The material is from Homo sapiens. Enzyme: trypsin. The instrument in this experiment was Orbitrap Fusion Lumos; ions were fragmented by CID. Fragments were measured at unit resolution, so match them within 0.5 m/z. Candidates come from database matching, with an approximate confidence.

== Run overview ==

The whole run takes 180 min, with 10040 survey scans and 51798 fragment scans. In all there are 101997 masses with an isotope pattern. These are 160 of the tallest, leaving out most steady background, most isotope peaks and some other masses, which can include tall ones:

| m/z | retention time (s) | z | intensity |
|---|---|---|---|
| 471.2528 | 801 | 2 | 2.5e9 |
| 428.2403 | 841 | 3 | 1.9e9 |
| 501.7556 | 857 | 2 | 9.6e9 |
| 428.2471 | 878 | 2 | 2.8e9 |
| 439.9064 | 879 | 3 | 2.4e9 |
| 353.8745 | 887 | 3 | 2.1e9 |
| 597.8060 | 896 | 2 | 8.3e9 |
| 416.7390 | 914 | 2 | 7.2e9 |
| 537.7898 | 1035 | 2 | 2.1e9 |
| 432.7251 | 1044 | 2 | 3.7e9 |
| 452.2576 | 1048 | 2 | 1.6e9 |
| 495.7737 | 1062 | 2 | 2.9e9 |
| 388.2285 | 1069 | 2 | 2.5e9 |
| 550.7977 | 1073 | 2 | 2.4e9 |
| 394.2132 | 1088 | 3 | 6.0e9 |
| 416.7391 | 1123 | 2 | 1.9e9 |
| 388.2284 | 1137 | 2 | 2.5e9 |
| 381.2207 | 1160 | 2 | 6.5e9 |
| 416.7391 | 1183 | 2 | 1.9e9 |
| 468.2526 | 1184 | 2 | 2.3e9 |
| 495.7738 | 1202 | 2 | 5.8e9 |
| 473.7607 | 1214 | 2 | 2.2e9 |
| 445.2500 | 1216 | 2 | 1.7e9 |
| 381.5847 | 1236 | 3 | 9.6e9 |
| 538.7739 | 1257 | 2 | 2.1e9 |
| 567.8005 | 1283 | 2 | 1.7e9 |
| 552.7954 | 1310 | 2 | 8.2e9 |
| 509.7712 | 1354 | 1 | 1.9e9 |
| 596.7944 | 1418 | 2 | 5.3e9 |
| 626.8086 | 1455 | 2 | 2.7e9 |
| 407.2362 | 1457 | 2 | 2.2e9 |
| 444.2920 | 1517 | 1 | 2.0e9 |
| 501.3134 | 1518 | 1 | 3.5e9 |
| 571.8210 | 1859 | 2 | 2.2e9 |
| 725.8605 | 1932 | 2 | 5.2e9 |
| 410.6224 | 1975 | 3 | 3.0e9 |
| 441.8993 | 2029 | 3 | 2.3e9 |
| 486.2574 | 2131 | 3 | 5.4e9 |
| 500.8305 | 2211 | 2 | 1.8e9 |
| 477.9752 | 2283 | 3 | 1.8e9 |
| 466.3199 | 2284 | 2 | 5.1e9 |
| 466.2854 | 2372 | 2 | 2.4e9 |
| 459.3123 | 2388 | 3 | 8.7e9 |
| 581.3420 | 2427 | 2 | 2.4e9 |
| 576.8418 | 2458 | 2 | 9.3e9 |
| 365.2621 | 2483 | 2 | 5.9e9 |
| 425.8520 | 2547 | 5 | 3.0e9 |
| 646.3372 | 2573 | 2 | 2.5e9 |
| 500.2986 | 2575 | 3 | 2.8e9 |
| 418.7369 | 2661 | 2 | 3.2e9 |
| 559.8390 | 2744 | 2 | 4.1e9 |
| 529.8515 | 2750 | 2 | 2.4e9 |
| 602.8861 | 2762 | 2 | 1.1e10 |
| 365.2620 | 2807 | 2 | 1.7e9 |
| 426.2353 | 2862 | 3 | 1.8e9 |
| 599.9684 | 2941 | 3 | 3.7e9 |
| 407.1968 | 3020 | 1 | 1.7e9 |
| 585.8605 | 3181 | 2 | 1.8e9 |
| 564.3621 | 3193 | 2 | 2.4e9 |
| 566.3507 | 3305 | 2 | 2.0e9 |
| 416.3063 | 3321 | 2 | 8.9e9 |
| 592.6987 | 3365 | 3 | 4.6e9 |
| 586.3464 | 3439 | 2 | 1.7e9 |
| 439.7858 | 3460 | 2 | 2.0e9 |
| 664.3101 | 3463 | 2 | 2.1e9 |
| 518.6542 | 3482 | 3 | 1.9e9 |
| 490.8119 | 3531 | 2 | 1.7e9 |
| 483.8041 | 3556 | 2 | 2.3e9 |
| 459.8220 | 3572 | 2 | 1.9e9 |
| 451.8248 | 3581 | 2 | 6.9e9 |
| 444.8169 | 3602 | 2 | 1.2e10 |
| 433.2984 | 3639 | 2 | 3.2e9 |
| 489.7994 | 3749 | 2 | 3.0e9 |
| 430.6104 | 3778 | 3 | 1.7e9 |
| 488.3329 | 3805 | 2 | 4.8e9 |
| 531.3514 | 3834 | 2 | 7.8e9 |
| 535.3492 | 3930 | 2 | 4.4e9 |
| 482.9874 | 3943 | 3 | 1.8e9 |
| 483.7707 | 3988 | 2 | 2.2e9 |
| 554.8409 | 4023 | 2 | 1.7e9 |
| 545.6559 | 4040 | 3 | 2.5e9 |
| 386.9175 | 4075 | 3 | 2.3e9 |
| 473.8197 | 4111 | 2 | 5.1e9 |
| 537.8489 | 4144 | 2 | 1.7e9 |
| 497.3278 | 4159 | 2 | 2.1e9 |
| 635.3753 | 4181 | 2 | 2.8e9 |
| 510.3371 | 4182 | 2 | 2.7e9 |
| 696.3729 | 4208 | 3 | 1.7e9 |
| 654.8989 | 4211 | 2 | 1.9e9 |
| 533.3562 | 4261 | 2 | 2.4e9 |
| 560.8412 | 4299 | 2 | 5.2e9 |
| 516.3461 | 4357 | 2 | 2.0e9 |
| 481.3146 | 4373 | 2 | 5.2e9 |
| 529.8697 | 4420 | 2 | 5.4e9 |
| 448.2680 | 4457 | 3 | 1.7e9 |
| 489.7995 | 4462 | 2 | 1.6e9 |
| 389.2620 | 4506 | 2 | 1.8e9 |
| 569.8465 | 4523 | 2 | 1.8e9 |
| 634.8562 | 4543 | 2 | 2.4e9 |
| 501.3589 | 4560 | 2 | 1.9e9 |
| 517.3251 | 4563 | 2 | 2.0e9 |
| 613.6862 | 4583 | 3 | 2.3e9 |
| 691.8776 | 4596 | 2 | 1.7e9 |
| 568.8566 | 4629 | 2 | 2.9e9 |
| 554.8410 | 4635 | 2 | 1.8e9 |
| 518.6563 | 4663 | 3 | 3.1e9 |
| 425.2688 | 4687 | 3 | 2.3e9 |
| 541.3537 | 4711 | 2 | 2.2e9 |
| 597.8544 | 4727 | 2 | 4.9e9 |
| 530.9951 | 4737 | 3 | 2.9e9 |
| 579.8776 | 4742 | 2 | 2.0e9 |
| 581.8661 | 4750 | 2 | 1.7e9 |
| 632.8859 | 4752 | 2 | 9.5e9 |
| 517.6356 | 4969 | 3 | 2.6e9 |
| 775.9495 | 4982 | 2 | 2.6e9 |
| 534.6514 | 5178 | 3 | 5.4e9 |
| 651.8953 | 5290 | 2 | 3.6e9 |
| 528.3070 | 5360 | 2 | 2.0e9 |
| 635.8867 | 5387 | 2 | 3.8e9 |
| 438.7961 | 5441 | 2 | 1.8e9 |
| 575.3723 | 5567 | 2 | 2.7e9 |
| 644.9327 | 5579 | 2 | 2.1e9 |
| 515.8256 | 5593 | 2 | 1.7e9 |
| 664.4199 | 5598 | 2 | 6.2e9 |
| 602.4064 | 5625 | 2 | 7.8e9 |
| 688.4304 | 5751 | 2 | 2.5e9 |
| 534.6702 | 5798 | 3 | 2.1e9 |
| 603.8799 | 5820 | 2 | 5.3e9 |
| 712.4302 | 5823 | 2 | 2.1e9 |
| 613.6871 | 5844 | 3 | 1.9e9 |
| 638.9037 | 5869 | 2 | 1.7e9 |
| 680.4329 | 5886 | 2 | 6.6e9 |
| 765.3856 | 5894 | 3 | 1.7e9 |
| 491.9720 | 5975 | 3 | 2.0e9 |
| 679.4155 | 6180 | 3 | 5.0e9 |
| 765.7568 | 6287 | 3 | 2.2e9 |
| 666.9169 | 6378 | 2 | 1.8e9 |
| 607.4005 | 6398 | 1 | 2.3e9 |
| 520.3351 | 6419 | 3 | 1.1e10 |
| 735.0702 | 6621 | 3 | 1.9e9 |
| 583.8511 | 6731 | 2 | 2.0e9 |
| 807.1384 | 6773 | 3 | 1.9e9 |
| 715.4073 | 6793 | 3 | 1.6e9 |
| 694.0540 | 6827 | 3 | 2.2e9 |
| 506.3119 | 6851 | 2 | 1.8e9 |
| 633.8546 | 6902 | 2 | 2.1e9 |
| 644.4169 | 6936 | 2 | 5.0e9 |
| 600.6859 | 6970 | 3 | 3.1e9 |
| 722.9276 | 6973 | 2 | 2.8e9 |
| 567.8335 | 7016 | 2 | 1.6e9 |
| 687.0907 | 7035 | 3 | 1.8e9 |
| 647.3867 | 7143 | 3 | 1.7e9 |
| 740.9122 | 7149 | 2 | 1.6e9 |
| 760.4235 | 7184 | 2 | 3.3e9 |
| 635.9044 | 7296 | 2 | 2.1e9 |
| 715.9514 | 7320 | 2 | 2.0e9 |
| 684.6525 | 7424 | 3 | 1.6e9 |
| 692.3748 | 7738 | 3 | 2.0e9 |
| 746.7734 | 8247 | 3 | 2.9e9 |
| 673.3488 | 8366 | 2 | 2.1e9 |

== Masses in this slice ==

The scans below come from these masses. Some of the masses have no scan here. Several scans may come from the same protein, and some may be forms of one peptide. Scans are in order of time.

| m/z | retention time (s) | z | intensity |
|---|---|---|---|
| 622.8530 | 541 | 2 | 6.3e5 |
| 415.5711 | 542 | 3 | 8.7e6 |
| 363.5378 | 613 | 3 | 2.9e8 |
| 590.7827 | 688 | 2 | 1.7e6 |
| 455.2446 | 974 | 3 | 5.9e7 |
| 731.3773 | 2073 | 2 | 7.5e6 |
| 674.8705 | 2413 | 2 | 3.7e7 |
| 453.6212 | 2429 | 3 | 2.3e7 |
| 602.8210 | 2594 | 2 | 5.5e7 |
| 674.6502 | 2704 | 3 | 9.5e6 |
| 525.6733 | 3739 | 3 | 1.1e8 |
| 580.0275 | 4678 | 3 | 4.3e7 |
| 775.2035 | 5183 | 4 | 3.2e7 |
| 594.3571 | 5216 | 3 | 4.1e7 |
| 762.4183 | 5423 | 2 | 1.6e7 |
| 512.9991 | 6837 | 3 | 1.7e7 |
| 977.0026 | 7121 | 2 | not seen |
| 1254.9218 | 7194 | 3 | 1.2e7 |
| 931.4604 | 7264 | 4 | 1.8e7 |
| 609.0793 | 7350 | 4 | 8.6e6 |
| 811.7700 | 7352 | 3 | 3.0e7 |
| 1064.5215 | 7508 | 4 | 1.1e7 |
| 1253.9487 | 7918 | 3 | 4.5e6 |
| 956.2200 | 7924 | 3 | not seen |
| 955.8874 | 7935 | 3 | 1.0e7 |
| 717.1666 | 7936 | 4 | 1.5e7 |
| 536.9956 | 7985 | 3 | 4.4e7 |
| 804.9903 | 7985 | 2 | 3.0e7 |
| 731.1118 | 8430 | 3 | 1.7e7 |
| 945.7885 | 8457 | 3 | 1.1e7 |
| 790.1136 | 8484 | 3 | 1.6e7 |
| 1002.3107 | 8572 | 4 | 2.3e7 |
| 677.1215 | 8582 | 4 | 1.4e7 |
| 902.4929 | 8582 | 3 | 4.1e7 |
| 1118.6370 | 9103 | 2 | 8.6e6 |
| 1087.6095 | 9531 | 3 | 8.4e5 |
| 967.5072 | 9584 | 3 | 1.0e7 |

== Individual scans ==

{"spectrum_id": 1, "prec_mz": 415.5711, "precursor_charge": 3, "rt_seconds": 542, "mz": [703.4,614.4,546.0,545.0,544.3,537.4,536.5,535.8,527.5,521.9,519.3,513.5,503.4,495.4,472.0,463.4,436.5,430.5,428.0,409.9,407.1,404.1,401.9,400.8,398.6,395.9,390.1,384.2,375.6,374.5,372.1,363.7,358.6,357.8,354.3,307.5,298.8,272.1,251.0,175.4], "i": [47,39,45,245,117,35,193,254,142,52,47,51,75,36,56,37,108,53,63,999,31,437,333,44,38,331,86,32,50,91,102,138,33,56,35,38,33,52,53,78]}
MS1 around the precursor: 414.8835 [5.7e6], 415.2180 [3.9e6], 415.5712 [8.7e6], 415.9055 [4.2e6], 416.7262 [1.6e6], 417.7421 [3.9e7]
Possible identities:
#1 (tmt)-RRAEEAQR - very high, 99%
Protein: Drebrin-like protein (DBNL, Q9UJU6)
Explained peaks: 175.4 (y1+), 372.1 (b4++), 374.5 (y3+), 409.9 (prec-H2O+++), 430.5 (y7++), 436.5 (b5++), 472.0 (b6++), 503.4 (y4+)

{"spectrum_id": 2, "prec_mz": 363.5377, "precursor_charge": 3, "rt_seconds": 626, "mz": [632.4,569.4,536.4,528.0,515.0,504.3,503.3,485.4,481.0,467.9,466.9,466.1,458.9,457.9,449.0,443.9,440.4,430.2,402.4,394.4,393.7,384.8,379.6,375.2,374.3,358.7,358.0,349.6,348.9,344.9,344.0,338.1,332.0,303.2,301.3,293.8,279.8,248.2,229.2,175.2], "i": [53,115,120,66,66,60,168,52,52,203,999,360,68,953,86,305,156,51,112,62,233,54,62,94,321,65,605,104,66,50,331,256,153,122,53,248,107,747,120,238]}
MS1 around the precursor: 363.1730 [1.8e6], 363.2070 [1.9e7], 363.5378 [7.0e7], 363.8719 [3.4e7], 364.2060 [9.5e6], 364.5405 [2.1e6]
Possible identities:
#1 (tmt)-AREEAQR - moderate, 70%
#2 (tmt)-RAEEAQR - very low, 20%
Different peptides fit this precursor.
Explained peaks (first sequence): 175.2 (y1+), 229.2 (b2++), 293.8 (b3++), 301.3 (b1+), 303.2 (y2+), 374.3 (y3+), 375.2 (y3+ M+1), 384.8 (b5-H2O++), 393.7 (b5++), 440.4 (b2-NH3+), 449.0 (b6-H2O++), 457.9 (b6++), 503.3 (y4+), 504.3 (y4+ M+1), 569.4 (b3-NH3+), 632.4 (y5+)

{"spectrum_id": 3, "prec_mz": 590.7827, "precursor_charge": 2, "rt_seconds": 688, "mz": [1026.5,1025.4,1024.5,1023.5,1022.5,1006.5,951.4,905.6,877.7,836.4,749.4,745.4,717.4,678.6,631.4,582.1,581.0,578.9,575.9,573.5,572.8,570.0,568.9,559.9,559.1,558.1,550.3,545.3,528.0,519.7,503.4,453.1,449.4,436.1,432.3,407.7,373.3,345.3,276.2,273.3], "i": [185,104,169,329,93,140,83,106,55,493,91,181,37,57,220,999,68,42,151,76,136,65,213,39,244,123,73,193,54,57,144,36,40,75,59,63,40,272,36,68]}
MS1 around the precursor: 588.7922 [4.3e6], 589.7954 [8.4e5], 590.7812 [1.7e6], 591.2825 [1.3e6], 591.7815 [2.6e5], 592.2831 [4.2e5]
Possible identities:
#1 (tmt)-DSAQNC(cam)TR - very high, 99%
Protein: Zinc finger CCHC-type and RNA-binding motif-containing protein 1 (ZCRB1, Q8TBF4)
Explained peaks: 276.2 (y2+), 345.3 (b1+), 432.3 (b2+), 436.1 (y3+), 503.4 (b3+), 550.3 (y4+), 582.1 (prec-H2O++), 631.4 (b4+), 717.4 (a5+), 745.4 (b5+), 749.4 (y6+), 836.4 (y7+), 905.6 (b6+), 1006.5 (b7+)

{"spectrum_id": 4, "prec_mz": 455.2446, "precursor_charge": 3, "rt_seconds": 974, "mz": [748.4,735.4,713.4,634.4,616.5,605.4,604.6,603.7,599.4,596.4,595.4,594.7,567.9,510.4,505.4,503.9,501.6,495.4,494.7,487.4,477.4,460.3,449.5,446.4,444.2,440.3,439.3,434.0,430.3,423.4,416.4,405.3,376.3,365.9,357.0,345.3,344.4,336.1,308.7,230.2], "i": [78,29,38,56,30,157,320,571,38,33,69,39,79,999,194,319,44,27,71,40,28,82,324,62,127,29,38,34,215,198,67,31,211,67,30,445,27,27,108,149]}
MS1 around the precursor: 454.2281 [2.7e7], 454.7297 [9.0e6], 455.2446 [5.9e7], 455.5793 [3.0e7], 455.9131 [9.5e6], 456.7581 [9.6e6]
Possible identities:
#1 (tmt)-DDRNEEK(tmt) - very high, 99%
Protein: Ezrin (EZR, P15311)
Explained peaks: 308.7 (b3++), 345.3 (b1+), 376.3 (y1+), 430.3 (b5++), 449.5 (prec-H2O+++), 460.3 (b2+), 487.4 (y2-H2O+), 494.7 (b6++), 505.4 (y2+), 510.4 (y6++), 599.4 (b3-NH3+), 634.4 (y3+), 713.4 (b4-NH3+), 748.4 (y4+)

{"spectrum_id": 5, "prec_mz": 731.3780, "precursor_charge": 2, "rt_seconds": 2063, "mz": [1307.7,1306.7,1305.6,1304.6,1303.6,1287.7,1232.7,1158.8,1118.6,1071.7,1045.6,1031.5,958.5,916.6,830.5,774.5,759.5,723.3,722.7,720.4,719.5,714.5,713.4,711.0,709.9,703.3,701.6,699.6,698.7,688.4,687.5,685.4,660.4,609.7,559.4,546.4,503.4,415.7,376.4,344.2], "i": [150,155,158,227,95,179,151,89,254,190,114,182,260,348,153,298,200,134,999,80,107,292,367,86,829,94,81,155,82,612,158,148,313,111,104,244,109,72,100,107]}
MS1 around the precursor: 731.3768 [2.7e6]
Possible identities:
#1 (tmt)-NSGAEAAQLSER - very high, 99%
Protein: NHS-like protein 1 (NHSL1, Q5SYE7)
Explained peaks: 344.2 (b1+), 415.7 (b7++), 559.4 (b4+), 660.4 (a5+), 685.4 (y6-H2O+), 688.4 (b5+), 722.7 (prec-H2O++), 759.5 (b6+), 774.5 (y7+), 830.5 (b7+), 958.5 (b8+), 1031.5 (y10+), 1071.7 (b9+), 1118.6 (y11+), 1158.8 (b10+), 1287.7 (b11+)

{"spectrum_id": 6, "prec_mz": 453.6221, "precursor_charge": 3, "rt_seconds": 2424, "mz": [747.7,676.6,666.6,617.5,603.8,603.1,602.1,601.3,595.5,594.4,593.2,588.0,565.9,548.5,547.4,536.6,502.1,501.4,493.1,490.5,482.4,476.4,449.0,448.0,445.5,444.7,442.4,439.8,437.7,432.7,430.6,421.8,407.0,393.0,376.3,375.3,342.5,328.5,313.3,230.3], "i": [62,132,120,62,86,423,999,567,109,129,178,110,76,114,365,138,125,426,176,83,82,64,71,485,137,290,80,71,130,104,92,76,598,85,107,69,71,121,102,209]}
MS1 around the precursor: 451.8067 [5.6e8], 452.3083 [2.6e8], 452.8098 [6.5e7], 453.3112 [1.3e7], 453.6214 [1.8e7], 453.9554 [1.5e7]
Possible identities:
#1 (tmt)-RLIAEGNK(tmt) - very high, 99%
Protein: Phosphopentomutase (PGM2, Q96G03)
Explained peaks: 342.5 (b4++), 376.3 (y1+), 407.0 (b5++), 421.8 (y6-H2O++), 448.0 (prec-H2O+++), 482.4 (b2-NH3+), 490.5 (y2+), 547.4 (y3+), 548.5 (y3+ M+1), 676.6 (y4+)

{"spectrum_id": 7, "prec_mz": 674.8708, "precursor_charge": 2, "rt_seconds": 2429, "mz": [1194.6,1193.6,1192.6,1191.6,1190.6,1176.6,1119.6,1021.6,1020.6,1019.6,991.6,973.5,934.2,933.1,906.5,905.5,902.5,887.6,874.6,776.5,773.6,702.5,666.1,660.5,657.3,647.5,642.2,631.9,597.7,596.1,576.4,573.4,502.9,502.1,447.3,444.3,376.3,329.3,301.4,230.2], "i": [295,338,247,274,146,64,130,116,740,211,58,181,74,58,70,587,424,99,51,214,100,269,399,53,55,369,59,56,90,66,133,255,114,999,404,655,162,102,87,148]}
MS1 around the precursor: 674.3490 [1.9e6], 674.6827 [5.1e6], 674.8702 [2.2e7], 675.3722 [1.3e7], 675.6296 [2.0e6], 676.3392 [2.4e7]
Possible identities:
#1 (tmt)-VDEEAEAK(tmt) - very high, 99%
Protein: Pre-rRNA-processing protein TSR1 homolog (TSR1, Q2NL82)
Explained peaks: 301.4 (a1+), 329.3 (b1+), 376.3 (y1+), 444.3 (b2+), 447.3 (y2+), 573.4 (b3+), 576.4 (y3+), 647.5 (y4+), 666.1 (prec-H2O++), 702.5 (b4+), 773.6 (b5+), 776.5 (y5+), 874.6 (a6+), 887.6 (y6-H2O+), 902.5 (b6+), 905.5 (y6+), 906.5 (y6+ M+1), 973.5 (b7+), 1020.6 (y7+), 1021.6 (y7+ M+1)

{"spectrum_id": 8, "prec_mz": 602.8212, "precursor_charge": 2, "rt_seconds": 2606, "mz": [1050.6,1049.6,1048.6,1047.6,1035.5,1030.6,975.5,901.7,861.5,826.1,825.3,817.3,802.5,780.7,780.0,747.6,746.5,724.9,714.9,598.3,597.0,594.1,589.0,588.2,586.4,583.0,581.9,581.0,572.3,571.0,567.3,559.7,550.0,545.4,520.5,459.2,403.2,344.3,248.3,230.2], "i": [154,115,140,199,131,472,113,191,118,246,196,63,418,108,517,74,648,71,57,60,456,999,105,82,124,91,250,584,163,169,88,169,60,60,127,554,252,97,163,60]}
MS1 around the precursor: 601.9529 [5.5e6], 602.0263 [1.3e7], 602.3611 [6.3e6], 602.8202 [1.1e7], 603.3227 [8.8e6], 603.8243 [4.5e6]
Possible identities:
#1 (tmt)-NDLTEVER - very high, 99%
Protein: Proteasome activator complex subunit 4 (PSME4, Q14997)
Explained peaks: 344.3 (b1+), 403.2 (y3+), 459.2 (b2+), 572.3 (b3+), 594.1 (prec-H2O++), 746.5 (y6+), 747.6 (y6+ M+1), 802.5 (b5+), 861.5 (y7+), 1030.6 (b7+)

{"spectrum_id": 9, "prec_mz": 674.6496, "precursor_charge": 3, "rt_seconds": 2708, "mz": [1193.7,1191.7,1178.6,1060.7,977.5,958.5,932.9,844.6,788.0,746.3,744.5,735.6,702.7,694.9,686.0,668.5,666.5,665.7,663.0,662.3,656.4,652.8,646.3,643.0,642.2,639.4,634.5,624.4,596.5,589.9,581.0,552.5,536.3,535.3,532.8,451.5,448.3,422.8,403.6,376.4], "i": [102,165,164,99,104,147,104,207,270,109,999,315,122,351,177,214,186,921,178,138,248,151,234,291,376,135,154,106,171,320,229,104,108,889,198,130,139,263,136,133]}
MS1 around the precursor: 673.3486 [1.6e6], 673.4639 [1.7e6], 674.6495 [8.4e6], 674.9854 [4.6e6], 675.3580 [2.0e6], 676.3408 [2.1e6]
Possible identities:
#1 (tmt)-TDAC(cam)QGDSGGPLVSSDAR - high, 90%
Protein: Transmembrane protease serine 11E (TMPRSS11E, Q9UL52)
Explained peaks: 422.8 (y8++), 448.3 (y4+), 451.5 (y9++), 535.3 (y5+), 536.3 (y5+ M+1), 552.5 (b9-H2O++), 581.0 (y12++ or b10-H2O++), 589.9 (b10++), 634.5 (y6+), 686.0 (b12-H2O++), 694.9 (b12++), 735.6 (b13-H2O++), 744.5 (b13++), 788.0 (b14++), 844.6 (y8+), 958.5 (y10+), 977.5 (b7+), 1178.6 (b10+)

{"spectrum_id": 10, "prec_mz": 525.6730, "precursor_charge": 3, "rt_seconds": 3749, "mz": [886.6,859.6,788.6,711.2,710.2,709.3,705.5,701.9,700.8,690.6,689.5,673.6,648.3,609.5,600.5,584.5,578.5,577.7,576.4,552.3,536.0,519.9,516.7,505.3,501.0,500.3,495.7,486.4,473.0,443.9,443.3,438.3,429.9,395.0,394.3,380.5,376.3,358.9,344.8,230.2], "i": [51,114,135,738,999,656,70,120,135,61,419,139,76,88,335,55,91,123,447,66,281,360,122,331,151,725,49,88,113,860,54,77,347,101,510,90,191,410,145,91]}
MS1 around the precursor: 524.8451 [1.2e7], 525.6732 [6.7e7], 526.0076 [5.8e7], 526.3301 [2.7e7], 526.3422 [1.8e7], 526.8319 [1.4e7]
Possible identities:
#1 (tmt)-K(tmt)EAVLAEK(tmt) - very high, 99%
Protein: Pre-rRNA-processing protein TSR1 homolog (TSR1, Q2NL82)
Explained peaks: 358.9 (b2++), 376.3 (y1+), 394.3 (b3++), 395.0 (y5++), 443.9 (b4++), 500.3 (b5++), 505.3 (y2+), 519.9 (prec-H2O+++), 536.0 (b6++), 576.4 (y3+), 600.5 (b7++), 689.5 (y4+), 690.6 (y4+ M+1), 788.6 (y5+), 859.6 (y6+), 886.6 (b4+)

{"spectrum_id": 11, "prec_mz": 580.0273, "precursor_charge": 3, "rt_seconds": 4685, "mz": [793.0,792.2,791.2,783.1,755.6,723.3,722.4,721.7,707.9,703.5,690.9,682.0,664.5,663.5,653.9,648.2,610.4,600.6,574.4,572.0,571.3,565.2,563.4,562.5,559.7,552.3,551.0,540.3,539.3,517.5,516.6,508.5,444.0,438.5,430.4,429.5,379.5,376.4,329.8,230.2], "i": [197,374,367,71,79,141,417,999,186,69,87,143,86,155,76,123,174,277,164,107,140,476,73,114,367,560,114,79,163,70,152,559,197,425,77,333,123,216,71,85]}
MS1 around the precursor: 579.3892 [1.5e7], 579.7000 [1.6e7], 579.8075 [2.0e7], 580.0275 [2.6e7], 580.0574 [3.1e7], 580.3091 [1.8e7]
Possible identities:
#1 (tmt)-K(tmt)AVEELAYK(tmt) - very high, 99%
Protein: BUD13 homolog (BUD13, Q9BRD0)
Explained peaks: 329.8 (b2++), 376.4 (y1+), 379.5 (b3++), 444.0 (b4++), 508.5 (b5++), 539.3 (y2+), 540.3 (y2+ M+1), 565.2 (b6++), 600.6 (b7++), 610.4 (y3+), 682.0 (b8++)

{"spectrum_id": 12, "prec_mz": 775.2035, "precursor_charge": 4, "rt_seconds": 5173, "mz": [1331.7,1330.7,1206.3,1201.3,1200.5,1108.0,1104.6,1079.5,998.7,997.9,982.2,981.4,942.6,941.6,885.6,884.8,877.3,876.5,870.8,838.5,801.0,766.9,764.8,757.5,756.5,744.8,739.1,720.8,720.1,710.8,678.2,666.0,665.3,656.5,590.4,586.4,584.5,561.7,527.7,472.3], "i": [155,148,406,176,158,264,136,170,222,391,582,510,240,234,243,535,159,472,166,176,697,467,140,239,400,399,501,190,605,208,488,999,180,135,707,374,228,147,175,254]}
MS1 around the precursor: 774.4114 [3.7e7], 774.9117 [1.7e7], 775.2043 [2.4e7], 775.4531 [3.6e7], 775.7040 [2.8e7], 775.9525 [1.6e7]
Possible identities:
#1 (tmt)-TK(tmt)PIVK(tmt)PQTSPEYGQGINPISR - very high, 99%
Protein: Double-stranded RNA-binding protein Staufen homolog 1 (STAU1, O95793)
Explained peaks: 472.3 (y4+), 586.4 (y5+), 666.0 (y12++), 678.2 (b6++), 720.1 (b13+++), 739.1 (b14+++), 756.5 (y7+), 757.5 (y7+ M+1), 838.5 (b17+++), 876.5 (b18+++), 884.8 (b10++), 941.6 (y9+), 997.9 (b12++), 1079.5 (b13++), 1104.6 (y10+), 1108.0 (b14++), 1200.5 (b16++), 1330.7 (y12+), 1331.7 (y12+ M+1)

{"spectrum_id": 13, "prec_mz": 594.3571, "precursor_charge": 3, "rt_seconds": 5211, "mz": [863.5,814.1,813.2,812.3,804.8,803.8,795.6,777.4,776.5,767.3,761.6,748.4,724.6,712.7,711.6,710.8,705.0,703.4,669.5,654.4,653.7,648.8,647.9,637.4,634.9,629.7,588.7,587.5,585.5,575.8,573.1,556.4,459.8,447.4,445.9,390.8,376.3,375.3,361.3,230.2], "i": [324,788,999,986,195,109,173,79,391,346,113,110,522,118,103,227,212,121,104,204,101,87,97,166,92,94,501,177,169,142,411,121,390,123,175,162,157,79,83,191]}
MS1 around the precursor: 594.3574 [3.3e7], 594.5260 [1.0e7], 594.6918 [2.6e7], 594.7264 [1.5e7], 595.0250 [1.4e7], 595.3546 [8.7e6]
Possible identities:
#1 (tmt)-MLSK(tmt)PENFK(tmt) - very high, 99%
Protein: DNA mismatch repair protein Msh3 (MSH3, P20585)
Explained peaks: 361.3 (b1+), 376.3 (y1+), 459.8 (b4++), 573.1 (b6++), 588.7 (prec-H2O+++), 637.4 (y3+), 654.4 (y7++), 703.4 (b8++), 710.8 (y8++), 863.5 (y5+)

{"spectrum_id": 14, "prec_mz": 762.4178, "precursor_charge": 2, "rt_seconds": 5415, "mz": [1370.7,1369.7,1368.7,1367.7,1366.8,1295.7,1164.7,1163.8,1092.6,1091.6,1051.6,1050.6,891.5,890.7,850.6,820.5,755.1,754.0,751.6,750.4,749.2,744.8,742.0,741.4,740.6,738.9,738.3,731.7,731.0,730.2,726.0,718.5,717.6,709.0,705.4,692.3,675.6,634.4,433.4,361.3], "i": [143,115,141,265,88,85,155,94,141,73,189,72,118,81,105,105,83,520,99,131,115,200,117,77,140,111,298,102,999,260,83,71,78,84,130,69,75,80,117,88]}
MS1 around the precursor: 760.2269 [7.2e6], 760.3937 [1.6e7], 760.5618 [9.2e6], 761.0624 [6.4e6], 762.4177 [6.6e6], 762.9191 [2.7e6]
Possible identities:
#1 (tmt)-MLC(cam)AGSLEGK(tmt) - very high, 99%
Protein: Transmembrane protease serine 11E (TMPRSS11E, Q9UL52)
Explained peaks: 361.3 (b1+), 433.4 (y2+), 634.4 (b3+), 675.6 (y4+), 705.4 (b4+), 890.7 (y7+), 1050.6 (y8+), 1091.6 (b8+), 1163.8 (y9+)

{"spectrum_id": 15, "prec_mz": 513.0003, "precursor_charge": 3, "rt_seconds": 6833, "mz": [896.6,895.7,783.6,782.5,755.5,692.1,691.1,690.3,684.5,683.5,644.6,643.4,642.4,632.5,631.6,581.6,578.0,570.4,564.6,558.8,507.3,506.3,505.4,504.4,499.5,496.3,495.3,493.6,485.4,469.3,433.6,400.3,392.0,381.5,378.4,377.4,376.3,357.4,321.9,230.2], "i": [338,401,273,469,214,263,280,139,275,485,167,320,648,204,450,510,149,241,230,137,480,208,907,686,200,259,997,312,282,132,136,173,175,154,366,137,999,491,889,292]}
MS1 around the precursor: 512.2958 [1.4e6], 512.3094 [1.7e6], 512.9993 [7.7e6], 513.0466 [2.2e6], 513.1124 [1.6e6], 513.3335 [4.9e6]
Possible identities:
#1 (tmt)-IVQLVLHEK(tmt) - very high, 99%
Protein: Transmembrane protease serine 11E (TMPRSS11E, Q9UL52)
Explained peaks: 321.9 (y3++), 376.3 (y1+), 377.4 (y1+ M+1), 378.4 (y4++), 392.0 (b5++), 505.4 (y2+), 506.3 (y2+ M+1), 507.3 (prec-H2O+++), 570.4 (b3+), 581.6 (b8++), 642.4 (y3+), 643.4 (y3+ M+1), 683.5 (b4+), 684.5 (b4+ M+1), 755.5 (y4+), 782.5 (b5+), 783.6 (b5+ M+1), 895.7 (b6+)

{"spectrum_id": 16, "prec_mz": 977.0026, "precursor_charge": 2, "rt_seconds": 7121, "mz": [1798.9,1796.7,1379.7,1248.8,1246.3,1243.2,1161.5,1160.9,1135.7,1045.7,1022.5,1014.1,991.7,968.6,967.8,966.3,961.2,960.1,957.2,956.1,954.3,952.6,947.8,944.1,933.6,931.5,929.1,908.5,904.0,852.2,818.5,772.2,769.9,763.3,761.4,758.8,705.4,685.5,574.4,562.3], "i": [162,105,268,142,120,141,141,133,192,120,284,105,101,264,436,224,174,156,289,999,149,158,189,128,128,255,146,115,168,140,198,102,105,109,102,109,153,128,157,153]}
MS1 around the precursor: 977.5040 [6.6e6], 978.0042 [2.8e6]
Possible identities:
#1 (tmt)-TNEMLLNFNNLSSAR - high, 90%
Protein: KxDL motif-containing protein 1 (KXD1, Q9BQD3)
Explained peaks: 574.4 (b3+), 705.4 (b4+), 761.4 (y7+), 818.5 (b5+), 908.5 (y8+), 931.5 (b6+), 967.8 (prec-H2O++), 1022.5 (y9+), 1045.7 (b7+), 1135.7 (y10+), 1248.8 (y11+), 1379.7 (y12+)

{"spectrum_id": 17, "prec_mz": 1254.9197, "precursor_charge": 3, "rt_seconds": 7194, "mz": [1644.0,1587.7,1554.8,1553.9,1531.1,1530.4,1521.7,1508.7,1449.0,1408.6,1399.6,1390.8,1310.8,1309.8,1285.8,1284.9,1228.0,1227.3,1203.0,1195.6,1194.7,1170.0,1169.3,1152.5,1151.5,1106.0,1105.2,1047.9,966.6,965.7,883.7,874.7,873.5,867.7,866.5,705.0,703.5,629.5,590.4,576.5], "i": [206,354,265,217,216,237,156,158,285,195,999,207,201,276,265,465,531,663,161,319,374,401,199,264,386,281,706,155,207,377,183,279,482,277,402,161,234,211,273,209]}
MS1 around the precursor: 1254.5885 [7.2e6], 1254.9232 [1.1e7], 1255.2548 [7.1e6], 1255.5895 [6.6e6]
Possible identities:
#1 (tmt)-RQDEDYDEQVEESLQ(deam)DEDDNDVYILTK(tmt) - low, 40%
#2 (tmt)-RQDEDYDEQ(deam)VEESLQDEDDNDVYILTK(tmt) - very low, 30%
#3 (tmt)-RQ(deam)DEDYDEQVEESLQDEDDNDVYILTK(tmt) - very low, 15%
#4 something else - very low, 15%
The peaks do not settle the modification site.
Protein: Importin-5 (IPO5, O00410)
Explained peaks (first sequence): 576.5 (b7++), 590.4 (y3+), 629.5 (b3+), 703.5 (y4+), 705.0 (b9++), 866.5 (y5+), 867.7 (y5+ M+1), 873.5 (b5+), 874.7 (b5+ M+1), 883.7 (b12++), 965.7 (y6+), 966.6 (y6+ M+1), 1047.9 (b15++), 1105.2 (b16++), 1151.5 (b7+), 1152.5 (b7+ M+1), 1169.3 (y18-H2O++), 1170.0 (b17++), 1194.7 (y8+), 1195.6 (y8+ M+1), 1227.3 (b18++), 1284.9 (b19++), 1309.8 (y9+), 1310.8 (y9+ M+1), 1399.6 (b21++), 1408.6 (b9+), 1449.0 (b22++), 1521.7 (b23-H2O++), 1531.1 (b23++), 1553.9 (y11+), 1587.7 (b24++), 1644.0 (b25++)

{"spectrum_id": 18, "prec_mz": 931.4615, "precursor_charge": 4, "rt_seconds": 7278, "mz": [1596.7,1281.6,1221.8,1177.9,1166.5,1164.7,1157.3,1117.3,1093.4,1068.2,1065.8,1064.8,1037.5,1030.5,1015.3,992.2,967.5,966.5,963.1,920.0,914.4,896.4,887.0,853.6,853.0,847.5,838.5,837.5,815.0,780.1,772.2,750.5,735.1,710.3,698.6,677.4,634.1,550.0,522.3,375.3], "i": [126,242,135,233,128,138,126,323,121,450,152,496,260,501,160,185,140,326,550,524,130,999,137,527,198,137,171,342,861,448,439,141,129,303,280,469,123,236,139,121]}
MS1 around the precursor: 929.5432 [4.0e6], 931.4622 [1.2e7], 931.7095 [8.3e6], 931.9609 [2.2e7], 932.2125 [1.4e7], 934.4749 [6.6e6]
Possible identities:
#1 (tmt)-K(tmt)ALVLDC(cam)HYPEDEVGQEDEAESDIFSIR - very high, 99%
Protein: Complement component 1 Q subcomponent-binding protein, mitochondrial (C1QBP, Q07021)
Explained peaks: 375.3 (y3+), 522.3 (y4+), 550.0 (b6++), 698.6 (b8++), 710.3 (b14+++), 750.5 (y6+), 772.2 (b16+++), 780.1 (b9++), 815.0 (b17+++), 837.5 (y7+), 838.5 (y7+ M+1), 896.4 (b19+++), 920.0 (b20+++), 963.1 (b21+++), 966.5 (y8+), 967.5 (y8+ M+1), 992.2 (b22+++), 1015.3 (b13++), 1030.5 (b23+++), 1037.5 (y9+), 1064.8 (b14++), 1068.2 (b24+++), 1093.4 (b15++), 1117.3 (b25+++), 1157.3 (b16++), 1164.7 (y20++), 1166.5 (y10+), 1221.8 (b17++), 1281.6 (y11+)

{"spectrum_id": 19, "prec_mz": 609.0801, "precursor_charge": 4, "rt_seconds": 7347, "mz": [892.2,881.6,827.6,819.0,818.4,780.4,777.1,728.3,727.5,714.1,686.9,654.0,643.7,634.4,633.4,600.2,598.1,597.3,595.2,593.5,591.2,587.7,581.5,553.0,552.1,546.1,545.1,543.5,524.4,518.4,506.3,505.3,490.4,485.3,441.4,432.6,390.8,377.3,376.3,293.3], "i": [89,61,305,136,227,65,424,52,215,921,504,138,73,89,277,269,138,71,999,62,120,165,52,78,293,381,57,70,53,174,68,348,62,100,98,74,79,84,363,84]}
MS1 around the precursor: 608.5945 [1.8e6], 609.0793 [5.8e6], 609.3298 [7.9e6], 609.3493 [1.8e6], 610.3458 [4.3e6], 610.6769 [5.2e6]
Possible identities:
#1 (tmt)-HVQDQPLGMAFVTFQEK(tmt) - very high, 99%
Protein: Mechanosensitive cation channel TMEM63A (TMEM63A, O94886)
Explained peaks: 376.3 (y1+), 377.3 (y1+ M+1), 390.8 (y4++), 441.4 (y5++), 505.3 (y2+), 506.3 (y2+ M+1), 524.4 (b7++), 600.2 (y8++), 633.4 (y3+), 634.4 (y3+ M+1), 654.0 (b10++), 727.5 (b11++), 777.1 (b12++), 780.4 (y4+), 818.4 (b13-H2O++), 827.6 (b13++), 881.6 (y5+), 892.2 (b14-H2O++)

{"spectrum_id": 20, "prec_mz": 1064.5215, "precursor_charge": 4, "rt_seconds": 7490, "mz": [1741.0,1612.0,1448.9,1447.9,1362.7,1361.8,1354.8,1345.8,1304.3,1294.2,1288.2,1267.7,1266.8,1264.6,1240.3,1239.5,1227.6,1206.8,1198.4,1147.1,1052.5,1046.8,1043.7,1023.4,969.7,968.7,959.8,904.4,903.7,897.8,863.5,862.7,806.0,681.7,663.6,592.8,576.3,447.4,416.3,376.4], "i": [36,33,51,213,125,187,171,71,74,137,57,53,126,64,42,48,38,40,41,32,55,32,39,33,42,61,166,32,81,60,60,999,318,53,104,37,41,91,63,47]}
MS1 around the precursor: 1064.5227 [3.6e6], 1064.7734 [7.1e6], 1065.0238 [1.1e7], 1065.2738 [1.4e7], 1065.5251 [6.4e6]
Possible identities:
#1 (tmt)-ADPGRQESLQAEVIPDPMEGEQTWPTEEELSEAK(tmt) - high, 90%
Protein: Pre-rRNA-processing protein TSR1 homolog (TSR1, Q2NL82)
Explained peaks: 376.4 (y1+), 416.3 (b2+), 447.4 (y2+), 576.3 (y3+), 663.6 (y4+), 806.0 (b13++), 862.7 (b14++), 968.7 (b16++), 1147.1 (b19++), 1264.6 (y9+), 1266.8 (y20++), 1304.3 (b22++), 1345.8 (b23-H2O++), 1354.8 (b23++), 1361.8 (y10+), 1362.7 (y10+ M+1), 1447.9 (b24++)

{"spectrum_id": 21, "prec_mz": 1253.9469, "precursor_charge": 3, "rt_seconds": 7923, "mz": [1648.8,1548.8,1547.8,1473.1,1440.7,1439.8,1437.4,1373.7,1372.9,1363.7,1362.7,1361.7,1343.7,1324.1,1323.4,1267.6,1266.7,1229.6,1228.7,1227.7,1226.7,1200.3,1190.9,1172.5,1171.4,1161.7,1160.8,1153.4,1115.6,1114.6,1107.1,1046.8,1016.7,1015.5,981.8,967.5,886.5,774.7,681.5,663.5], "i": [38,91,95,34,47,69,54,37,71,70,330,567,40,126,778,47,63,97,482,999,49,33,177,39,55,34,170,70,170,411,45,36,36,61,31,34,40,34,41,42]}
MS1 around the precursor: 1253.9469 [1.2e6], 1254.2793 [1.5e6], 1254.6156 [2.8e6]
Possible identities:
#1 (tmt)-QESLQAEVIPDPMEGEQTWPTEEELSEAK(tmt) isolated at M+1 - high, 85%
#2 something else - very low, 15%
Protein: Pre-rRNA-processing protein TSR1 homolog (TSR1, Q2NL82)
Explained peaks: 663.5 (y4+), 681.5 (y10++), 886.5 (b6+), 1015.5 (b7+), 1016.7 (b7+ M+1), 1114.6 (b8+), 1115.6 (b8+ M+1), 1160.8 (y18++), 1190.9 (b19-H2O++), 1227.7 (b9+), 1228.7 (b9+ M+1), 1266.7 (y20++), 1323.4 (y21++), 1343.7 (y10-H2O+), 1361.7 (y10+), 1362.7 (y10+ M+1), 1372.9 (y22++), 1437.4 (y23++), 1439.8 (b11+), 1440.7 (b11+ M+1), 1547.8 (y11+), 1648.8 (y12+)

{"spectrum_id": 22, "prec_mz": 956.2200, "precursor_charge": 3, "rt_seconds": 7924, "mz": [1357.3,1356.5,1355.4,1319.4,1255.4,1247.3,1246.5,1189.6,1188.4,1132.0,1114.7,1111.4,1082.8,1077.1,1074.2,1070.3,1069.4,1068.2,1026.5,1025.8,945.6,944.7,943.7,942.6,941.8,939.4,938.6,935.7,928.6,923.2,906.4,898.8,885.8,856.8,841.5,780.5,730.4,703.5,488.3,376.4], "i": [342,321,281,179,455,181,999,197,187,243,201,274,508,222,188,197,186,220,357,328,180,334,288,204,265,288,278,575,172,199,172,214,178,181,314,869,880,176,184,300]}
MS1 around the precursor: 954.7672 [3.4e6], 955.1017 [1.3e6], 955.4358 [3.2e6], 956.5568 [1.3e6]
Possible identities:
#1 (tmt)-QVTTAEN(deam)LK(tmt)DQTVYIVLDK(tmt) - moderate, 80%
#2 something else - very low, 20%
Protein: Origin recognition complex subunit 5 (ORC5, O43913), if the peptide is right
Explained peaks: 376.4 (y1+), 703.5 (y4+), 730.4 (b5+), 780.5 (b10++), 841.5 (b6-H2O+), 935.7 (b13-H2O++), 944.7 (b13++), 1026.5 (b14++), 1082.8 (b15++), 1132.0 (b16++), 1246.5 (b18++), 1255.4 (y18++)

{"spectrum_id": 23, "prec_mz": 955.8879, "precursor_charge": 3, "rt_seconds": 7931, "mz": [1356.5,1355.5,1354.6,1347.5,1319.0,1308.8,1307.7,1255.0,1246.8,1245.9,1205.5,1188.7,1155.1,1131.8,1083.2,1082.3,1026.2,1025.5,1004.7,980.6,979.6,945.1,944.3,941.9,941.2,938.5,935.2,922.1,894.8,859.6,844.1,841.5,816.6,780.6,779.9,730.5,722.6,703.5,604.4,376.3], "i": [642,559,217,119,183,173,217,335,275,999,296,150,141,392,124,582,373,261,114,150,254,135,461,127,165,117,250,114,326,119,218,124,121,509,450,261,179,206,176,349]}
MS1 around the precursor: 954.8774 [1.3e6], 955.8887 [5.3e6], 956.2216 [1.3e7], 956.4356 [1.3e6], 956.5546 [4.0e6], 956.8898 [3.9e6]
Possible identities:
#1 (tmt)-QVTTAENLK(tmt)DQTVYIVLDK(tmt) - very high, 99%
Protein: Origin recognition complex subunit 5 (ORC5, O43913)
Explained peaks: 376.3 (y1+), 604.4 (y3+), 703.5 (y4+), 722.6 (b9++), 730.5 (b5+), 779.9 (b10++), 816.6 (y5+), 841.5 (b6-H2O+), 844.1 (b11++), 859.6 (b6+), 894.8 (b12++), 935.2 (b13-H2O++), 944.3 (b13++), 979.6 (y6+), 980.6 (y6+ M+1), 1025.5 (b14++), 1082.3 (b15++), 1131.8 (b16++), 1155.1 (y16++), 1205.5 (y17++), 1245.9 (b18++), 1255.0 (y18++), 1307.7 (y9+), 1308.8 (y9+ M+1)

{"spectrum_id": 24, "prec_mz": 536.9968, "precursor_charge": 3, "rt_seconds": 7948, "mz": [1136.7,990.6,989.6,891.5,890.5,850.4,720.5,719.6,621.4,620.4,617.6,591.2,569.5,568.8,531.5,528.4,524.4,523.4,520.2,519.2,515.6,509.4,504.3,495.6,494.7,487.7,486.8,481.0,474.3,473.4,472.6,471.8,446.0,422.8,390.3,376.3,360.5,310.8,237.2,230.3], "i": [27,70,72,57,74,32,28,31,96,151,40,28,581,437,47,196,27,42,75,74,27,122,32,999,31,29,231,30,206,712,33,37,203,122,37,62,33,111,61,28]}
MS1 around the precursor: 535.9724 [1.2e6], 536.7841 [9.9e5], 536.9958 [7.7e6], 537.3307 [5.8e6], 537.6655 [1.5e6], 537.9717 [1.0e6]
Possible identities:
#1 (tmt)-LYDVVAVFPK(tmt) - very high, 99%
Protein: Ribonuclease P protein subunit p30 (RPP30, P78346)
Explained peaks: 237.2 (y2++), 310.8 (y3++), 376.3 (y1+), 446.0 (b6++), 473.4 (y2+), 474.3 (y2+ M+1), 495.6 (b7++), 568.8 (b8++), 617.6 (b9++), 620.4 (y3+), 719.6 (y4+), 890.5 (b6+), 989.6 (b7+), 1136.7 (b8+)

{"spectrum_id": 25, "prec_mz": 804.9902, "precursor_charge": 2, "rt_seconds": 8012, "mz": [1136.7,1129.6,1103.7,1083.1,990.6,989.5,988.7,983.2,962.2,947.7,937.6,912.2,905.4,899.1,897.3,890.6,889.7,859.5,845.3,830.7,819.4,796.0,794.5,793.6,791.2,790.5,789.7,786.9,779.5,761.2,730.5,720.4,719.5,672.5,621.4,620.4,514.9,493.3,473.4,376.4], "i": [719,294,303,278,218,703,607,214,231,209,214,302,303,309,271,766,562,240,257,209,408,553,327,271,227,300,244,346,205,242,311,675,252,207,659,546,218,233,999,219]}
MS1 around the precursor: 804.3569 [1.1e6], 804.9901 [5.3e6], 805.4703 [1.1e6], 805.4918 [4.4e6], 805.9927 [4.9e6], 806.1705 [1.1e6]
The same neutral mass as scan 24, in a different charge state. Shared peaks include that scan's b6+, b7+, b8+, y1+, y2+, y3+ and y4+.
Possible identities:
#1 (tmt)-LYDVVAVFPK(tmt) - very high, 99%
Protein: Ribonuclease P protein subunit p30 (RPP30, P78346)
Explained peaks: 376.4 (y1+), 473.4 (y2+), 620.4 (y3+), 621.4 (b3+), 719.5 (y4+), 720.4 (b4+), 790.5 (y5+), 796.0 (prec-H2O++), 819.4 (b5+), 889.7 (y6+), 890.6 (b6+), 988.7 (y7+), 989.5 (b7+), 990.6 (b7+ M+1), 1103.7 (y8+), 1136.7 (b8+)

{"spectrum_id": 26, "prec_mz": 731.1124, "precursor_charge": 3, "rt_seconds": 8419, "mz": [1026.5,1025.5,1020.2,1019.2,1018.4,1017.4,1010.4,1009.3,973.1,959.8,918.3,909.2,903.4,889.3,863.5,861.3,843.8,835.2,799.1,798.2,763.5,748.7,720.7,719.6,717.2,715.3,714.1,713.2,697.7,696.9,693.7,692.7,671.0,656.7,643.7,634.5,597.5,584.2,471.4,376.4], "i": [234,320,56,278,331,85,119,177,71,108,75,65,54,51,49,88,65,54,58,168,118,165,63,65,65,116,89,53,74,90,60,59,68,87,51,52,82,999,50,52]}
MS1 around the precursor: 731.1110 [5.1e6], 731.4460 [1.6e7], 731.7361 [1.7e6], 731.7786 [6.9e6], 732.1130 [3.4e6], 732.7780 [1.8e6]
Possible identities:
#1 (tmt)-QLYEFDIK(tmt)VPLLVR - very high, 99%
Protein: N-acetylglucosamine-6-sulfatase (GNS, P15586)
Explained peaks: 471.4 (b2+), 584.2 (y8++), 597.5 (y5+), 634.5 (b3+), 715.3 (y10++), 748.7 (b8++), 763.5 (b4+), 798.2 (b9++), 861.3 (y12++), 903.4 (b11++), 959.8 (b12++), 1009.3 (b13++), 1025.5 (b6+), 1026.5 (b6+ M+1)

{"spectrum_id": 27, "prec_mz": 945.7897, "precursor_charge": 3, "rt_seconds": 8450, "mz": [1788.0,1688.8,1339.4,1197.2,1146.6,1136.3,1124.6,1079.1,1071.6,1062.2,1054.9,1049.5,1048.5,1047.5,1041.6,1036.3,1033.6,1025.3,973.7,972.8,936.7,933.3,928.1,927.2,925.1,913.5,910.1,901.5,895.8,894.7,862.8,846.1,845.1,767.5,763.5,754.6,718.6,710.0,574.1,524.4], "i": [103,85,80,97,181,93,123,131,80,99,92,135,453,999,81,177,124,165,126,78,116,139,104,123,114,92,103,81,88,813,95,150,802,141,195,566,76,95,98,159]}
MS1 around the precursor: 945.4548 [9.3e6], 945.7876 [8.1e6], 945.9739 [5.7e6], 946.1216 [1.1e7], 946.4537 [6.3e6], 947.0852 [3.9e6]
Possible identities:
#1 (tmt)-ALIGEMGMTFSSAYVPSALC(cam)C(cam)PSR isolated at M+1 - low, 60%
#2 something else - low, 40%
Protein: N-acetylglucosamine-6-sulfatase (GNS, P15586), if the peptide is right
Explained peaks: 524.4 (y9++), 574.1 (y10++), 754.6 (b13-H2O++), 763.5 (b13++), 845.1 (b14++), 894.7 (b15++), 901.5 (b7+), 1047.5 (y9+), 1048.5 (y9+ M+1), 1146.6 (y10+), 1688.8 (b14+), 1788.0 (b15+)

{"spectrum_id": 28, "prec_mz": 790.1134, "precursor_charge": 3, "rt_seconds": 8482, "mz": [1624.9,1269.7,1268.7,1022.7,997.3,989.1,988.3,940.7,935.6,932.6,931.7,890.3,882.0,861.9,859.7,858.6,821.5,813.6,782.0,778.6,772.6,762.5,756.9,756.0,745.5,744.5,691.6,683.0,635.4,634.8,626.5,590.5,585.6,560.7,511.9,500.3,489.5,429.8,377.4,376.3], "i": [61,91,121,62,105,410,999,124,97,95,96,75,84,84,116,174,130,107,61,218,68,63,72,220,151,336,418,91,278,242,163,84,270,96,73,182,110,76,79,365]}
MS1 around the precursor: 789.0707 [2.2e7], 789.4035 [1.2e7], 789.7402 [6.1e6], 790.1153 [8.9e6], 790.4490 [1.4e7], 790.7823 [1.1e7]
Possible identities:
#1 (tmt)-SPLFGQYFVLENPGTIK(tmt) - very high, 99%
Protein: Mitochondrial amidoxime-reducing component 1 (MTARC1, Q5VT66)
Explained peaks: 376.3 (y1+), 377.4 (y1+ M+1), 429.8 (y6++), 489.5 (y2+), 511.9 (b7++), 585.6 (b8++), 590.5 (y3+), 634.8 (b9++), 691.6 (b10++), 744.5 (y5+), 745.5 (y5+ M+1), 858.6 (y6+), 859.7 (y6+ M+1), 861.9 (b13++), 890.3 (b14++), 931.7 (b15-H2O++), 940.7 (b15++), 988.3 (b16-H2O++), 997.3 (b16++), 1022.7 (b7+), 1268.7 (b9+), 1269.7 (b9+ M+1), 1624.9 (b12+)

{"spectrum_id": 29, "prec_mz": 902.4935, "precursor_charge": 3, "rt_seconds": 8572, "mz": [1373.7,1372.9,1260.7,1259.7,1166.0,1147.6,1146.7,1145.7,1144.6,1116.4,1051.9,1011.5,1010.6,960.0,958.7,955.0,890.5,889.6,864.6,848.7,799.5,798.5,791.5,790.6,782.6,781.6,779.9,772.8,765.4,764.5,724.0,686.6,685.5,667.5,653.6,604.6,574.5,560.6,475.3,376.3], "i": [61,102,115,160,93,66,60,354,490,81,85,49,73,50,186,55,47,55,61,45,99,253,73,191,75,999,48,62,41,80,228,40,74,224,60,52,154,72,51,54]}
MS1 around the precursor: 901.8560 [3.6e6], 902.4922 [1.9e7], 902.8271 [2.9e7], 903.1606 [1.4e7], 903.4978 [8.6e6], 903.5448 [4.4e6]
Possible identities:
#1 (tmt)-IDGAVIPDHWLDPSAVWEVK(tmt) - very high, 99%
Protein: DNA ligase 1 (LIG1, P18858)
Explained peaks: 376.3 (y1+), 475.3 (y2+), 574.5 (b9++), 667.5 (b10++), 685.5 (b5+), 686.6 (b5+ M+1), 724.0 (b11++), 779.9 (y11++), 781.6 (b12++), 790.6 (y4+), 791.5 (y4+ M+1), 798.5 (b6+), 799.5 (b6+ M+1), 848.7 (y12++), 864.6 (b14-H2O++), 889.6 (y5+), 958.7 (b16++), 1010.6 (b8+), 1011.5 (b8+ M+1), 1051.9 (b17++ or y16-H2O++), 1116.4 (b18++ or y18-NH3++), 1144.6 (y8+), 1145.7 (y8+ M+1), 1147.6 (b9+), 1166.0 (b19++), 1259.7 (y9+), 1260.7 (y9+ M+1), 1372.9 (y10+), 1373.7 (y10+ M+1)

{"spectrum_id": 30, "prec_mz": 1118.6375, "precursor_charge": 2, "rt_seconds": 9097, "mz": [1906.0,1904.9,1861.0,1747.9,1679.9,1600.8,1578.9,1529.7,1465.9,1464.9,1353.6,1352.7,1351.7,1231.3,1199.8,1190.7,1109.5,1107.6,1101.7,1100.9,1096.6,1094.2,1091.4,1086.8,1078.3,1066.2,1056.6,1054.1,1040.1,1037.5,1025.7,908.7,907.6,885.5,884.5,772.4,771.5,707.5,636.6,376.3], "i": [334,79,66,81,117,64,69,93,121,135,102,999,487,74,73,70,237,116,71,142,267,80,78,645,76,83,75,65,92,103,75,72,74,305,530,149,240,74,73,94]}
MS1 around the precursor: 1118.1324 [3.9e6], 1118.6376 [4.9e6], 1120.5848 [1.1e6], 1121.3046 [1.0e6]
Possible identities:
#1 (tmt)-TPETLLPFAEAEAFLK(tmt) isolated at M+1 - very high, 99%
Protein: MAP7 domain-containing protein 1 (MAP7D1, Q3KQU3)
Explained peaks: 376.3 (y1+), 636.6 (y3+), 707.5 (y4+), 771.5 (b5+), 772.4 (b5+ M+1), 884.5 (b6+), 885.5 (b6+ M+1), 907.6 (y6+), 1107.6 (y8+), 1199.8 (b9+), 1351.7 (y10+), 1464.9 (y11+), 1465.9 (y11+ M+1), 1904.9 (y15+)

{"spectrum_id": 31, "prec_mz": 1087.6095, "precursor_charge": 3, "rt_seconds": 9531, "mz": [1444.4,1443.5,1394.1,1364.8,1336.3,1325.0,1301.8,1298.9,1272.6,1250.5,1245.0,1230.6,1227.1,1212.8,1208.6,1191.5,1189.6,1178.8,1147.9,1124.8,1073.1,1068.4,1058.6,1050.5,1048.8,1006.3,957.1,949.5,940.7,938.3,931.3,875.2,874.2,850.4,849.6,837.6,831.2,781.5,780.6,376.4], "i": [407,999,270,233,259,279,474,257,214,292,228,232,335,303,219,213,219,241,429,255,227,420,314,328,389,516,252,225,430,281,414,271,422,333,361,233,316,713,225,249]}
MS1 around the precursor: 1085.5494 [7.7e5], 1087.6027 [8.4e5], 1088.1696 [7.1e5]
Possible identities:
#1 (tmt)-K(tmt)AETIQADTPALSLIAETVEDMVK(tmt) - high, 90%
Protein: Mediator of RNA polymerase II transcription subunit 1 (MED1, Q15648)
Explained peaks: 376.4 (y1+), 849.6 (b12++), 874.2 (y14++), 940.7 (b14-H2O++), 949.5 (y6+), 1006.3 (b15++), 1050.5 (y7+), 1147.9 (b18-H2O++), 1250.5 (y9+), 1394.1 (b22++), 1443.5 (b23++)

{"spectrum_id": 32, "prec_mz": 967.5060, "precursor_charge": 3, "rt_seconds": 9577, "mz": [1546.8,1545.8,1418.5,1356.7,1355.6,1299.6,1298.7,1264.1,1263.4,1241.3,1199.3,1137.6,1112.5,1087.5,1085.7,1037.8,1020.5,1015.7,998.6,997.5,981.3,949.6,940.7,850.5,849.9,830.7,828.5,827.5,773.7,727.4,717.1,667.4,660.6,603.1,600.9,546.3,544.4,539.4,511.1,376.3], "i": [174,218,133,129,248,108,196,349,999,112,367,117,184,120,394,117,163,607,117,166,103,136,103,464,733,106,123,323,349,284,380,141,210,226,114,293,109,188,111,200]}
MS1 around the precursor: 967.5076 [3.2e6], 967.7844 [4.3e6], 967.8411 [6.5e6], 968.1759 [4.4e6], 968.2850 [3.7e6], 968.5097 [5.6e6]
Possible identities:
#1 (tmt)-IDTYLNAALDLLGGEDGLC(cam)QYK(tmt) - very high, 99%
Protein: Group XIIA secretory phospholipase A2 (PLA2G12A, Q9BZM1)
Explained peaks: 376.3 (y1+), 539.4 (y2+), 546.3 (b8++), 603.1 (b9++), 660.6 (b10++), 667.4 (y3+), 717.1 (b11++), 773.7 (b12++), 827.5 (y4+), 828.5 (y4+ M+1), 830.7 (b14++), 940.7 (y5+), 949.6 (b6+), 981.3 (b17++), 997.5 (y6+), 998.6 (y6+ M+1), 1020.5 (b7+), 1037.8 (b18++), 1112.5 (y7+), 1263.4 (b21++), 1298.7 (y9+), 1299.6 (y9+ M+1), 1355.6 (y10+), 1356.7 (y10+ M+1), 1545.8 (b12+), 1546.8 (b12+ M+1)

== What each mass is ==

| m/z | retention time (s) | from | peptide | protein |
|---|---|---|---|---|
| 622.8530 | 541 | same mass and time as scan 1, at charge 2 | (tmt)-RRAEEAQR | DBNL |
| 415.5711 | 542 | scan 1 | (tmt)-RRAEEAQR | DBNL |
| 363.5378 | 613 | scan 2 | (tmt)-AREEAQR (uncertain) | - |
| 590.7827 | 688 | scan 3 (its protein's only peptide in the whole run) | (tmt)-DSAQNC(cam)TR | ZCRB1 (rests on one peptide) |
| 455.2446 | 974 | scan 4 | (tmt)-DDRNEEK(tmt) | EZR |
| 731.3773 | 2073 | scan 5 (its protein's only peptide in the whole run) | (tmt)-NSGAEAAQLSER | NHSL1 (rests on one peptide) |
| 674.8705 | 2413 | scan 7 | (tmt)-VDEEAEAK(tmt) | TSR1 |
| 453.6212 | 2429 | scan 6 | (tmt)-RLIAEGNK(tmt) | PGM2 |
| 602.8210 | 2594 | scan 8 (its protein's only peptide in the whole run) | (tmt)-NDLTEVER | PSME4 (rests on one peptide) |
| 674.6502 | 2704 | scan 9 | (tmt)-TDAC(cam)QGDSGGPLVSSDAR | TMPRSS11E |
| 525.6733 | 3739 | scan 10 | (tmt)-K(tmt)EAVLAEK(tmt) | TSR1 |
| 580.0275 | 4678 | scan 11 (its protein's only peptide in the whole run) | (tmt)-K(tmt)AVEELAYK(tmt) | BUD13 (rests on one peptide) |
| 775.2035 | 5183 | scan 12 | (tmt)-TK(tmt)PIVK(tmt)PQTSPEYGQGINPISR | STAU1 |
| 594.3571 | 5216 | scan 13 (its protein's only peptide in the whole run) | (tmt)-MLSK(tmt)PENFK(tmt) | MSH3 (rests on one peptide) |
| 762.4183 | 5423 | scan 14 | (tmt)-MLC(cam)AGSLEGK(tmt) | TMPRSS11E |
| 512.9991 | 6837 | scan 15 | (tmt)-IVQLVLHEK(tmt) | TMPRSS11E |
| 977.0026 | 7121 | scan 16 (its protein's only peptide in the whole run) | (tmt)-TNEMLLNFNNLSSAR | KXD1 (rests on one peptide) |
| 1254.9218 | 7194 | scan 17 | (tmt)-RQDEDYDEQVEESLQ(deam)DEDDNDVYILTK(tmt) (site uncertain) | IPO5 |
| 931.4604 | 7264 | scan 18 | (tmt)-K(tmt)ALVLDC(cam)HYPEDEVGQEDEAESDIFSIR | C1QBP |
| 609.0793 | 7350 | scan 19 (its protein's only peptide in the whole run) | (tmt)-HVQDQPLGMAFVTFQEK(tmt) | TMEM63A (rests on one peptide) |
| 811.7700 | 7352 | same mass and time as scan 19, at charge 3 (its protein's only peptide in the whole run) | (tmt)-HVQDQPLGMAFVTFQEK(tmt) | TMEM63A (rests on one peptide) |
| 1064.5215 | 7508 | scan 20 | (tmt)-ADPGRQESLQAEVIPDPMEGEQTWPTEEELSEAK(tmt) | TSR1 |
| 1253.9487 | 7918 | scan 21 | (tmt)-QESLQAEVIPDPMEGEQTWPTEEELSEAK(tmt) isolated at M+1 | TSR1 |
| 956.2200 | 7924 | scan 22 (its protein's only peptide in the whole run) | (tmt)-QVTTAEN(deam)LK(tmt)DQTVYIVLDK(tmt) (uncertain) | ORC5, if the peptide is right (rests on one peptide) |
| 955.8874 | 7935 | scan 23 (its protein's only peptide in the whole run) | (tmt)-QVTTAENLK(tmt)DQTVYIVLDK(tmt) | ORC5 (rests on one peptide) |
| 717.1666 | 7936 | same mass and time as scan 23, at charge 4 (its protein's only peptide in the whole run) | (tmt)-QVTTAENLK(tmt)DQTVYIVLDK(tmt) | ORC5 (rests on one peptide) |
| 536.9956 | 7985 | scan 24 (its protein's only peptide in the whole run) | (tmt)-LYDVVAVFPK(tmt) | RPP30 (rests on one peptide) |
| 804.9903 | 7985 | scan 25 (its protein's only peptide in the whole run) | (tmt)-LYDVVAVFPK(tmt) | RPP30 (rests on one peptide) |
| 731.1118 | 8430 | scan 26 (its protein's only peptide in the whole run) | (tmt)-QLYEFDIK(tmt)VPLLVR | GNS (rests on one peptide) |
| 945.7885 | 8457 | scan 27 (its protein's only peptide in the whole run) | (tmt)-ALIGEMGMTFSSAYVPSALC(cam)C(cam)PSR isolated at M+1 (uncertain) | GNS, if the peptide is right (rests on one peptide) |
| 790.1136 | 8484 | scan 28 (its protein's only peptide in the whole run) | (tmt)-SPLFGQYFVLENPGTIK(tmt) | MTARC1 (rests on one peptide) |
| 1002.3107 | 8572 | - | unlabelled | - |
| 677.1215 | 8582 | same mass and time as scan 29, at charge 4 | (tmt)-IDGAVIPDHWLDPSAVWEVK(tmt) | LIG1 |
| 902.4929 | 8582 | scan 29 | (tmt)-IDGAVIPDHWLDPSAVWEVK(tmt) | LIG1 |
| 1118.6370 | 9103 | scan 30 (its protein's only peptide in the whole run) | (tmt)-TPETLLPFAEAEAFLK(tmt) isolated at M+1 | MAP7D1 (rests on one peptide) |
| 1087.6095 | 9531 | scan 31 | (tmt)-K(tmt)AETIQADTPALSLIAETVEDMVK(tmt) | MED1 |
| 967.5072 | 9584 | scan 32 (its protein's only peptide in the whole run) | (tmt)-IDTYLNAALDLLGGEDGLC(cam)QYK(tmt) | PLA2G12A (rests on one peptide) |

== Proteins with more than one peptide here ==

- Scans 7, 10, 20 and 21: 4 peptides of Pre-rRNA-processing protein TSR1 homolog (TSR1, Q2NL82). These scans cover residues 65-72, 347-380 and 463-470 of its 804 residues.
- Scans 9, 14 and 15: 3 peptides of Transmembrane protease serine 11E (TMPRSS11E, Q9UL52). These scans cover residues 137-145 and 356-383 of its 423 residues.